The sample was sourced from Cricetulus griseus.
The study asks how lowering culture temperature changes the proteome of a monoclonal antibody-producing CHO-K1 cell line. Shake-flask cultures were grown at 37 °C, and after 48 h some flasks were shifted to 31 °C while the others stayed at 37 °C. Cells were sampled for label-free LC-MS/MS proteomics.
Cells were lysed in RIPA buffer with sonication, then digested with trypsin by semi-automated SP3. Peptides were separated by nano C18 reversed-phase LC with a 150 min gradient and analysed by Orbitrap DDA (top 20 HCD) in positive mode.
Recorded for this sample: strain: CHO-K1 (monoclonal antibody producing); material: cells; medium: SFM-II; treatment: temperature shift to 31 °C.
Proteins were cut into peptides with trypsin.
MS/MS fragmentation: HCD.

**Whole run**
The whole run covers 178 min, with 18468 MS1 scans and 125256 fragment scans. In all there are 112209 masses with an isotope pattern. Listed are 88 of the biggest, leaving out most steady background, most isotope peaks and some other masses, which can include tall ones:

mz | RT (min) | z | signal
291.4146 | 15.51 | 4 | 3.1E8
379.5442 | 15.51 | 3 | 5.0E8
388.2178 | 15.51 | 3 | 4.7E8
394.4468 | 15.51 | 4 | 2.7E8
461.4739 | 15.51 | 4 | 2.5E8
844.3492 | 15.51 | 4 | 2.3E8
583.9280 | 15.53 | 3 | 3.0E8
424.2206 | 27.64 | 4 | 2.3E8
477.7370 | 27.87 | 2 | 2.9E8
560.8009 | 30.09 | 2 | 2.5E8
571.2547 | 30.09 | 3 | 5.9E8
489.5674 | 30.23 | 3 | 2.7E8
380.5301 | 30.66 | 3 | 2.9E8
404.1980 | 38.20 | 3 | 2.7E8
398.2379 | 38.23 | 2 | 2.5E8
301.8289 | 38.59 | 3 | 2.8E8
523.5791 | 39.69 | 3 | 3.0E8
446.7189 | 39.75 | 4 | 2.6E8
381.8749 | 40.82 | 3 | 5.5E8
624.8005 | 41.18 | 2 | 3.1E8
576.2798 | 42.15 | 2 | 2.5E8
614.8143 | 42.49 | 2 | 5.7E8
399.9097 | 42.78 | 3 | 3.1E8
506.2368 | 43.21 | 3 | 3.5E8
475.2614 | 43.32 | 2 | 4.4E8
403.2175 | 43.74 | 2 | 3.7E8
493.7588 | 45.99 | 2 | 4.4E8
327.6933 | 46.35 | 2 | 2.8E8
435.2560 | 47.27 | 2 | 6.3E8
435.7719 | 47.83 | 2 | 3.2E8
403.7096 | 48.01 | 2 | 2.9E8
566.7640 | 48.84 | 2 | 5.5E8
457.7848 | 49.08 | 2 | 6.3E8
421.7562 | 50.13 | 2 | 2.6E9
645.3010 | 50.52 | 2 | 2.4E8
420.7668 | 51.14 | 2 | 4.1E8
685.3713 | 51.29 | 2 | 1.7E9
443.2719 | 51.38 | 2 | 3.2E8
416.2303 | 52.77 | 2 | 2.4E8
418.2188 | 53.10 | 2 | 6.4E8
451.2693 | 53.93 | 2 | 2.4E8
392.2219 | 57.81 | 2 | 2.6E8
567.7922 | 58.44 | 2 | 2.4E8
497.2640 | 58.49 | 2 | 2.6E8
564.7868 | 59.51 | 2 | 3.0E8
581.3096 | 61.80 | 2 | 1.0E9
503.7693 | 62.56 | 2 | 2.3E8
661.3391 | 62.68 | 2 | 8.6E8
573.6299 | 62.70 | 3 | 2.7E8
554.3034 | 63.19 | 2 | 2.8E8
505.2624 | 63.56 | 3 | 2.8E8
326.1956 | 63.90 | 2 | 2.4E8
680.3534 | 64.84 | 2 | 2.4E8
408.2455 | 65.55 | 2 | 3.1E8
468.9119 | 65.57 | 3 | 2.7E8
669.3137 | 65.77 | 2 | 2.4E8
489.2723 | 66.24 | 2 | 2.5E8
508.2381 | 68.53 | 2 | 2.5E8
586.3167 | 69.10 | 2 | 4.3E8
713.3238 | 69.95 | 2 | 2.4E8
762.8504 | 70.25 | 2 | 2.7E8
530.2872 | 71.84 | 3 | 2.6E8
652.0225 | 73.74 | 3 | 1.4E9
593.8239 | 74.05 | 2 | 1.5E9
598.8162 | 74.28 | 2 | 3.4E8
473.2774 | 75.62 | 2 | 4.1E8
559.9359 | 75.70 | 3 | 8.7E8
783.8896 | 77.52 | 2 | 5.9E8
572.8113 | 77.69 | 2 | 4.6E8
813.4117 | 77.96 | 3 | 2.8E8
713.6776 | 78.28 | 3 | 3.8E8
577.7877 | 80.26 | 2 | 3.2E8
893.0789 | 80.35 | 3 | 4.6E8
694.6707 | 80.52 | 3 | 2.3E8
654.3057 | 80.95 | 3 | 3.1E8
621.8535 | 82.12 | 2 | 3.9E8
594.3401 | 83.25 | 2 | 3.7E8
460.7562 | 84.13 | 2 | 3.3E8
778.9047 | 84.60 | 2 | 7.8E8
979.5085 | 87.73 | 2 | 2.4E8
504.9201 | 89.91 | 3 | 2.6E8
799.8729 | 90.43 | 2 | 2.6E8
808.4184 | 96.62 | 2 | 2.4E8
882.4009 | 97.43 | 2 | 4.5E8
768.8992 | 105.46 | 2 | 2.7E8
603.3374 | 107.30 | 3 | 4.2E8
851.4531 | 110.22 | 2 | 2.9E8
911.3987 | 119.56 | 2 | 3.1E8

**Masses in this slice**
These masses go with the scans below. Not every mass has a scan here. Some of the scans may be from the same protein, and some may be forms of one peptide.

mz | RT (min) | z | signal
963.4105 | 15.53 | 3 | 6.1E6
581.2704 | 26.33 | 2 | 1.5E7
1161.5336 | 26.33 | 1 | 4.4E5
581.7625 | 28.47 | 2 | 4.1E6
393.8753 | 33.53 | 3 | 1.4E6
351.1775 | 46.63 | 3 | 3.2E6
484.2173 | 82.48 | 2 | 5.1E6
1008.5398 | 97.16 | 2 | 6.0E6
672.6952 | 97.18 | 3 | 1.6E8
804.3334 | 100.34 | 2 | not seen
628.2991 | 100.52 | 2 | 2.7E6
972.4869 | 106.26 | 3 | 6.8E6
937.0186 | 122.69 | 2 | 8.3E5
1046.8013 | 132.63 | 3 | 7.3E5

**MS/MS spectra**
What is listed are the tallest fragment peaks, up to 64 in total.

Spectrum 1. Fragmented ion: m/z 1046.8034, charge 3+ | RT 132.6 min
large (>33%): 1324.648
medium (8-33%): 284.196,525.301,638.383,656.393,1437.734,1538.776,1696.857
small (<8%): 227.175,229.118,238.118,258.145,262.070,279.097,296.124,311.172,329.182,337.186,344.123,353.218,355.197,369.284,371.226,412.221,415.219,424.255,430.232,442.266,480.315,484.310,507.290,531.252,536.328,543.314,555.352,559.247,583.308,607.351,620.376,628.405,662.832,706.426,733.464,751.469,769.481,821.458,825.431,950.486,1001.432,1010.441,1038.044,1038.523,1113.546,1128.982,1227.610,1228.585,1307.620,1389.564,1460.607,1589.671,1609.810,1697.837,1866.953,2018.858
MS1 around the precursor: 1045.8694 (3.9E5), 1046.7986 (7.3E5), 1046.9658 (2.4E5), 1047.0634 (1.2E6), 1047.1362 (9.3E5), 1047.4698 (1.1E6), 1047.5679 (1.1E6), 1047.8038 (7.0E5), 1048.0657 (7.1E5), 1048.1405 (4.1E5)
Labelled peaks: y2 296.124; b5 559.247; b14 1589.671; b18 2018.858; y2-NH3 279.097; b18-NH3^2+ 1001.432; b21-NH3^2+ 1128.982; a5 531.252
Sequence: GSDWLGDQDAIHYMTEQAPASVVELENY
Confidence: toss-up
From: Succinate dehydrogenase [ubiquinone] flavoprotein subunit, mitochondrial (Sdha, A0A3L7I877), if the peptide is right

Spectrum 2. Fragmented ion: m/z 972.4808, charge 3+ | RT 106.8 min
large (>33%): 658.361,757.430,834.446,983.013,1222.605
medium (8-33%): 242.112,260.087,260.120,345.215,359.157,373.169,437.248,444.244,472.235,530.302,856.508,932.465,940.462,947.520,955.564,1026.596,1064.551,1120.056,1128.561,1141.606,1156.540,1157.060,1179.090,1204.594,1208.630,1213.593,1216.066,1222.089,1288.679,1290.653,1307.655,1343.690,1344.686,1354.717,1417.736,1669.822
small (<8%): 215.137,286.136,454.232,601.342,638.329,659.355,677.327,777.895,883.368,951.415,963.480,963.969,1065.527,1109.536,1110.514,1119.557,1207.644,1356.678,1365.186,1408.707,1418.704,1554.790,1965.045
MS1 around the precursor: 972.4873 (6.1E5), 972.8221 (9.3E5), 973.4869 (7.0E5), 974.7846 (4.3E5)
Labelled peaks: y6 530.302; y7 601.342; y8 658.361; y9 757.430; y10 856.508; y11 955.564; y12 1026.596; y14 1288.679; y15 1417.736; y16 1554.790; y16^2+ 777.895; y17 1669.822; y20 1965.045; y20^2+ 983.013; y21^2+ 1064.551; y22^2+ 1128.561; y23^2+ 1179.090; y24^2+ 1222.605; y26^2+ 1307.655; y27^2+ 1365.186; y28^2+ 1408.707; b4 359.157; b5 472.235; b24^2+ 1222.089; y22-H2O^2+ 1119.557; y22-NH3^2+ 1120.056; y27-NH3^2+ 1356.678; b5-H2O 454.232; b24-NH3^2+ 1213.593; a5 444.244; int(SDG) 260.087; int(DGI) 286.136; int(SDGI) 373.169; int(PVVDHE) 677.327
Sequence: VSDGISTQYPVVDHEFDAVVVGAGGAGLR
Confidence: near certain
From: Succinate dehydrogenase [ubiquinone] flavoprotein subunit, mitochondrial (Sdha, A0A3L7I877)
Further peaks fit a co-eluting peptide: LAM[Oxidation]QEFM[Oxidation]ILPVGASTFR, charge 2, m/z 971.99; its peaks: y8 834.446; b7 883.368; b9 1109.536; y11 1207.644; y12 1354.717

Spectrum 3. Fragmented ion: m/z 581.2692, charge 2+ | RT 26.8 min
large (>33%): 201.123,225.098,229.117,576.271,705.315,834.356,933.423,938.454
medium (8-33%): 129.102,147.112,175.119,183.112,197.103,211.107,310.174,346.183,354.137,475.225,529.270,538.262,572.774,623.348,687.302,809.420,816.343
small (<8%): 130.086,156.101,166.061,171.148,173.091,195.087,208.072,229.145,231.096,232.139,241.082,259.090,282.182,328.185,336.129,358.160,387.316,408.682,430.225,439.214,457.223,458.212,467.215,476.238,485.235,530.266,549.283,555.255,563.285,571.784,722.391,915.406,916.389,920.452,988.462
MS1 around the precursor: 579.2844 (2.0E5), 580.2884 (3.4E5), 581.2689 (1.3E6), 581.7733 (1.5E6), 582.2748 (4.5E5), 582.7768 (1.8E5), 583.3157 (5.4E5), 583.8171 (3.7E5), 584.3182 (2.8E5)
Labelled peaks: y1 175.119; y2 232.139; y3 346.183; y4 475.225; y5 576.271; y6 705.315; y7 834.356; y8 933.423; y8^2+ 467.215; b2 229.117; b3 328.185; b4 457.223; y6-H2O 687.302; y7-H2O 816.343; y8-H2O 915.406; y8-NH3 916.389; y8-H2O^2+ 458.212; b2-H2O 211.107; b3-H2O 310.174; b4-H2O 439.214; a2 201.123; int(ET) 231.096; int(EE-H2O) 241.082; int(EE) 259.090; int(VEE) 358.160
Sequence: EVVEETENGR
Confidence: near certain
From: Prothymosin alpha (Ptma, A0A9J7FBS8)

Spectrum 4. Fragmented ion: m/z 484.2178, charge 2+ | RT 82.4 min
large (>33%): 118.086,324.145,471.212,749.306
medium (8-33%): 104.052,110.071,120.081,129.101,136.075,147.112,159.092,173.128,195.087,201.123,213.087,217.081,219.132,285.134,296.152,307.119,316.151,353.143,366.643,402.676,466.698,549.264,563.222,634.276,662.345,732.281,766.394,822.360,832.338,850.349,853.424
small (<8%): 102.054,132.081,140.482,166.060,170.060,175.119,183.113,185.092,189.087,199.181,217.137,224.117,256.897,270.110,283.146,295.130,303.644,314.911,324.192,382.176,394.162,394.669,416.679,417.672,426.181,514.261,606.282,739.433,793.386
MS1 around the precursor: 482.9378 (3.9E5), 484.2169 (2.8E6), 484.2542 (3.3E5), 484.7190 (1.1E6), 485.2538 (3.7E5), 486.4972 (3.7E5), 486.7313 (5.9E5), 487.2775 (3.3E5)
Labelled peaks: y1 118.086; y2 219.132; b2 324.145; b3 471.212; b4 634.276; b5 749.306; b6 850.349; y2-H2O 201.123; y3-H2O 316.151; y6-H2O^2+ 382.176; b6-H2O 832.338; a2 296.152; a4 606.282; a6 822.360; int(DT-CO) 189.087; int(DT) 217.081; int(HF) 285.134; int(HFYD) 563.222; immonium H 110.071; immonium F 120.081; immonium Y 136.075; immonium W 159.092
Sequence: WHFYDTV
Confidence: very likely
From: Succinate dehydrogenase [ubiquinone] flavoprotein subunit, mitochondrial (Sdha, A0A3L7I877)

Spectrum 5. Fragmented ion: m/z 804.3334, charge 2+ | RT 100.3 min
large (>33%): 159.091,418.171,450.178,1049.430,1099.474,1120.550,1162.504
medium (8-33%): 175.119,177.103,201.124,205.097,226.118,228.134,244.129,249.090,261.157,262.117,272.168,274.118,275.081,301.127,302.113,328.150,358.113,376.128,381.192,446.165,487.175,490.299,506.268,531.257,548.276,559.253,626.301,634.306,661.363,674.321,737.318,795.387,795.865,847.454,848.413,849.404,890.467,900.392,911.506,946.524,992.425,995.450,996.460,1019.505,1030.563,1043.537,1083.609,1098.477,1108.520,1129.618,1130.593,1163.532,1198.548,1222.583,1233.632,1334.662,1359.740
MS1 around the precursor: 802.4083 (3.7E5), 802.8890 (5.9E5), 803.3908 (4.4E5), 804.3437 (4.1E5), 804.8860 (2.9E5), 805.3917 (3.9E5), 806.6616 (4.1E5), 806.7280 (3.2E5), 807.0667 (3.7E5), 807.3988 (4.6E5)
Labelled peaks: y3 450.178; y5 634.306; y8 992.425; y9 1049.430; y10 1162.504; b4 446.165; b5 559.253; a4 418.171; a5 531.257; immonium W 159.091
Sequence: GSDWLGDQDAIHYM
Confidence: toss-up
From: Succinate dehydrogenase [ubiquinone] flavoprotein subunit, mitochondrial (Sdha, A0A3L7I877), if the peptide is right

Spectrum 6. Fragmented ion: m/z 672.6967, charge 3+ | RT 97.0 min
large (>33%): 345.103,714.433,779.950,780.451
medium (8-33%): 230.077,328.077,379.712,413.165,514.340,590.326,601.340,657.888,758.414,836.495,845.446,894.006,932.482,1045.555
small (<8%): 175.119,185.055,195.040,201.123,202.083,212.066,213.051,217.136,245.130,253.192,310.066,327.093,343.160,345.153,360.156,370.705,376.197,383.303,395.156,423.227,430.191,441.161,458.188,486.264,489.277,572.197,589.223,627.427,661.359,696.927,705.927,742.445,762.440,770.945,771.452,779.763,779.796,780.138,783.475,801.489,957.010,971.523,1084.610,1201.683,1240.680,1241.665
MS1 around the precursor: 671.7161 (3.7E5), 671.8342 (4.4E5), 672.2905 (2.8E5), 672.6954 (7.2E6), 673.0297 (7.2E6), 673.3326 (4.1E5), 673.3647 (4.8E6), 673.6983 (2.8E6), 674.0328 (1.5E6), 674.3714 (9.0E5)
Labelled peaks: y1 175.119; y3 376.197; y4 489.277; y5 590.326; y11 1201.683; y11^2+ 601.340; y12^2+ 657.888; y13^2+ 714.433; y14^2+ 779.950; y15^2+ 836.495; y16^2+ 894.006; b2 230.077; b3 345.103; b4 458.188; b5 589.223; y13-NH3^2+ 705.927; y14-H2O^2+ 770.945; b2-H2O 212.066; b2-NH3 213.051; b3-H2O 327.093; b3-NH3 328.077; b4-NH3 441.161; b5-NH3 572.197; a2 202.083; a4 430.191; int(VT) 201.123; int(IM-CO) 217.136; int(IM) 245.130; int(NDI) 343.160; int(DIM) 360.156; y14-H2O^2+ M+1 771.452; y14^2+ M+1 780.451
Sequence: DNDIMLIKLASP[Oxidation]VTLNSR
Confidence: very likely
From: trypsin (I79_011403, G3HL18)

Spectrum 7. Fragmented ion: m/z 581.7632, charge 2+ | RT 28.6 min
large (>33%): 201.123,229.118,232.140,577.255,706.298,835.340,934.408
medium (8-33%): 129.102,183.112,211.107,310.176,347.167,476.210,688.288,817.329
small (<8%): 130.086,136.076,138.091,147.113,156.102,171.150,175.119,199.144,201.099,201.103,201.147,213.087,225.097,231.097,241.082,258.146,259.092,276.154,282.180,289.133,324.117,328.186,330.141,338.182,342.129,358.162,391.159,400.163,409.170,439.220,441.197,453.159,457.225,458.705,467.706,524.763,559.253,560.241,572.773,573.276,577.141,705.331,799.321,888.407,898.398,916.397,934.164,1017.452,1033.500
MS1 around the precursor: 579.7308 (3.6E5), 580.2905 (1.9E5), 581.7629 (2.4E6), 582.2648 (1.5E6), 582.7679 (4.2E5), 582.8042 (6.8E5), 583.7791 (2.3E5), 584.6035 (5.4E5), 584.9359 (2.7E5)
Compared with scan 3, the neutral mass is about 0.99 Da heavier. The peaks in common include that scan's b2, b3, b4, y1 and y2. Moved by the same mass: that scan's y3 to 347.167, y4 to 476.210, y5 to 577.255, y6 to 706.298, y7 to 835.340.
Labelled peaks: y1 175.119; y2 232.140; y3 347.167; y4 476.210; y5 577.255; y5^2+ 289.133; y6 706.298; y7 835.340; y8 934.408; y8^2+ 467.706; b2 229.118; b3 328.186; b4 457.225; y3-NH3 330.141; y6-H2O 688.288; y7-H2O 817.329; y7-H2O^2+ 409.170; y8-H2O 916.397; y8-H2O^2+ 458.705; b2-H2O 211.107; b3-H2O 310.176; b4-H2O 439.220; a2 201.123; int(VV-CO) 171.150; int(VV) 199.144; int(ET-H2O) 213.087; int(ET) 231.097; int(EE-H2O) 241.082; int(EE) 259.092; int(VEE) 358.162
Sequence: EVVEETEN[Deamidated]GR
Confidence: near certain
From: Prothymosin alpha (Ptma, A0A9J7FBS8)

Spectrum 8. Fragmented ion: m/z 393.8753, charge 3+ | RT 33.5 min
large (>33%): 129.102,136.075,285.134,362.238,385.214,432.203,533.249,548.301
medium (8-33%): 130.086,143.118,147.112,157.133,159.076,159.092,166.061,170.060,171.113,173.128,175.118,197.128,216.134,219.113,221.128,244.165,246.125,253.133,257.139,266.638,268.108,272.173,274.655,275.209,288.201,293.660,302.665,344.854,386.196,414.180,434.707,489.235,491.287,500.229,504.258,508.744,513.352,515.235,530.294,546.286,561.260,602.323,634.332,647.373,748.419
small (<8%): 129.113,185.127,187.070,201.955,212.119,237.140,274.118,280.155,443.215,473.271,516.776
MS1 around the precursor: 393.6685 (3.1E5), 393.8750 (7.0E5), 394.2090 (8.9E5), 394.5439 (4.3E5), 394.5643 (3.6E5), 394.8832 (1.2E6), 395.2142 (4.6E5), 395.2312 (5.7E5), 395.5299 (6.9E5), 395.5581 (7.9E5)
Labelled peaks: y1 147.112; y2 275.209; y3 362.238; y4 491.287; y5 548.301; y5^2+ 274.655; y6 647.373; y7 748.419; y9^2+ 516.776; y9^3+ 344.854; b2 285.134; b3 432.203; b4 533.249; y1-H2O 129.102; y1-NH3 130.086; y4-H2O 473.271; y4-H2O^2+ 237.140; y5-H2O 530.294; b4-H2O 515.235; b9-NH3^2+ 508.744; a2 257.139
Sequence: FHFTVGESKK
Confidence: near certain
From: Succinate dehydrogenase [ubiquinone] flavoprotein subunit, mitochondrial (Sdha, A0A3L7I877)

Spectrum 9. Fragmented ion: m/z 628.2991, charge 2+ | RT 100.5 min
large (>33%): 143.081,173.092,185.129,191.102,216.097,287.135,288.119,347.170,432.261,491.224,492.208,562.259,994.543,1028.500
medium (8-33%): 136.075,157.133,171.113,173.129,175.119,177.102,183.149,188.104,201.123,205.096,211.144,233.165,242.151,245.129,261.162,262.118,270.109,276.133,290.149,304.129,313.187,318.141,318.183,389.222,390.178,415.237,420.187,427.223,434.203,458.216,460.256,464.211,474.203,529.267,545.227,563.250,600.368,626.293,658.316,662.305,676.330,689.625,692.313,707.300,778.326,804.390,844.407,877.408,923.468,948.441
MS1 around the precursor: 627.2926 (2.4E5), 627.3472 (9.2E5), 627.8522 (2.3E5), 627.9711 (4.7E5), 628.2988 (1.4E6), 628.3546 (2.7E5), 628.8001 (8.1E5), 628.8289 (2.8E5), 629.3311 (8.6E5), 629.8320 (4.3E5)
Labelled peaks: y2 191.102; b2 143.081; b3 290.149; b4 347.170; b5 460.256; b7 676.330; b9 804.390; y2-H2O 173.092; y3-H2O 287.135; y3-NH3 288.119; y4-H2O 434.203; y5-H2O 491.224; y5-NH3 492.208; y6-H2O 562.259; y6-NH3 563.250; y8-H2O 778.326; y10-H2O 948.441; b7-H2O 658.316; a5 432.261; int(AFG) 276.133; int(FGL) 318.183; int(AGFN) 390.178; int(GFNT) 420.187
Sequence: AAFGLSEAGFNTA
Confidence: near certain
From: Succinate dehydrogenase [ubiquinone] flavoprotein subunit, mitochondrial (Sdha, A0A3L7I877)

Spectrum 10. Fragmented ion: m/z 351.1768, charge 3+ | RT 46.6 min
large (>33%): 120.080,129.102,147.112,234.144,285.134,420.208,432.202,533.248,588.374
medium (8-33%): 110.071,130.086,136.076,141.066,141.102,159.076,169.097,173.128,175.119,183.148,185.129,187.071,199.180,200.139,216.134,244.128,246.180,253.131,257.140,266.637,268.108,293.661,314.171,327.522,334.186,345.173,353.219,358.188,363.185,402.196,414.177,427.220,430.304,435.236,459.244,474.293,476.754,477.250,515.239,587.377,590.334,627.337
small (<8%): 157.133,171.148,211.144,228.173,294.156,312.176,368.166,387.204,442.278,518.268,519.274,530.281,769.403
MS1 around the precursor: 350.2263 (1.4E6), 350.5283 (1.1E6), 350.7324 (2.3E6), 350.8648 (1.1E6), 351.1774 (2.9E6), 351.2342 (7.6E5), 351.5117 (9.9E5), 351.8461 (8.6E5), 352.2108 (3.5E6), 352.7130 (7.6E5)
Against scan 8, this peptide measures about 128.10 Da lighter. The peaks in common include scan 8's b2, b3, b4 and y1. Shifted by that mass: scan 8's y3 to 234.144 (y2 here), y4 to 363.185 (y3 here), y5 to 420.208 (y4 here), y6 to 519.274 (y5 here).
Labelled peaks: y1 147.112; y2 234.144; y3 363.185; y4 420.208; y5 519.274; b2 285.134; b3 432.202; b4 533.248; b6^2+ 345.173; y1-H2O 129.102; y1-NH3 130.086; y2-H2O 216.134; y4-H2O 402.196; b4-H2O 515.239; a2 257.140; int(GE-CO) 159.076; int(GE) 187.071; immonium H 110.071; immonium F 120.080
Sequence: FHFTVGESK
Confidence: near certain
From: Succinate dehydrogenase [ubiquinone] flavoprotein subunit, mitochondrial (Sdha, A0A3L7I877)

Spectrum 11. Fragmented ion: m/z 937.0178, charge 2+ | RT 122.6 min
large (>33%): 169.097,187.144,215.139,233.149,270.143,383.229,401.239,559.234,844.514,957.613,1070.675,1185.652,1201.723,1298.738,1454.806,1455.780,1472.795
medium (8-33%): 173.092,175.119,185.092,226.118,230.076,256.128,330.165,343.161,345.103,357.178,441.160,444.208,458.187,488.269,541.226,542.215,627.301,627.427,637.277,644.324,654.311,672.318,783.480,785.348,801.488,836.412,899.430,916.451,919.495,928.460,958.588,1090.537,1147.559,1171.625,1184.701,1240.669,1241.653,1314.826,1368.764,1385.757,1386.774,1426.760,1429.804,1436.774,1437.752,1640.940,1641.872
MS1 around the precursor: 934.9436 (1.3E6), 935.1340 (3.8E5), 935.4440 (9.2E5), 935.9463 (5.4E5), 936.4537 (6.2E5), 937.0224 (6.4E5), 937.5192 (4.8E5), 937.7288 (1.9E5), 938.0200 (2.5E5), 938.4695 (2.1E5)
Labelled peaks: y2 233.149; y8 844.514; y10 1070.675; y11 1201.723; b2 215.139; b3 330.165; b4 444.208; b5 559.234; b6 672.318; b8 916.451; y11-NH3 1184.701; y15-NH3 1641.872; b5-H2O 541.226; b6-H2O 654.311; b7-H2O 785.348; a2 187.144; a6 644.324; int(LDN) 343.161; int(DND) 345.103; int(LDND) 458.187
Sequence: TLDNDIMLIKLASP[Oxidation]VTL
Confidence: very likely
From: trypsin (I79_011403, G3HL18)

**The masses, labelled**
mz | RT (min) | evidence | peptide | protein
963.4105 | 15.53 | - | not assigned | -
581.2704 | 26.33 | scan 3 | EVVEETENGR | Ptma
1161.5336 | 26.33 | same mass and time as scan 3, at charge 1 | EVVEETENGR | Ptma
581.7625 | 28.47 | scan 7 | EVVEETEN[Deamidated]GR | Ptma
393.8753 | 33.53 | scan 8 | FHFTVGESKK | Sdha
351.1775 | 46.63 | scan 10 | FHFTVGESK | Sdha
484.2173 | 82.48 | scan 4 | WHFYDTV | Sdha
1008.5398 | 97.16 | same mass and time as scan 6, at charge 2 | DNDIMLIKLASP[Oxidation]VTLNSR | trypsin (G3HL18)
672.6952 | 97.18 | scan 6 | DNDIMLIKLASP[Oxidation]VTLNSR | trypsin (G3HL18)
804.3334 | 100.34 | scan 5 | GSDWLGDQDAIHYM (uncertain) | Sdha, if the peptide is right
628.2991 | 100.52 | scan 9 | AAFGLSEAGFNTA | Sdha
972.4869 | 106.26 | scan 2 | VSDGISTQYPVVDHEFDAVVVGAGGAGLR | Sdha
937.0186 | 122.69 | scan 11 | TLDNDIMLIKLASP[Oxidation]VTL | trypsin (G3HL18)
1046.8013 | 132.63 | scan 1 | GSDWLGDQDAIHYMTEQAPASVVELENY (uncertain) | Sdha, if the peptide is right

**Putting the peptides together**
- Scans 2, 4, 8, 9 and 10: 5 peptides of Succinate dehydrogenase [ubiquinone] flavoprotein subunit, mitochondrial (Sdha, A0A3L7I877). These scans cover residues 33-42, 47-88 and 121-127 of its 664 residues. Scans 1 and 5 may belong here too.
- Scans 6 and 11: 2 peptides of trypsin (I79_011403, G3HL18). These scans cover residues 109-128 of its 252 residues.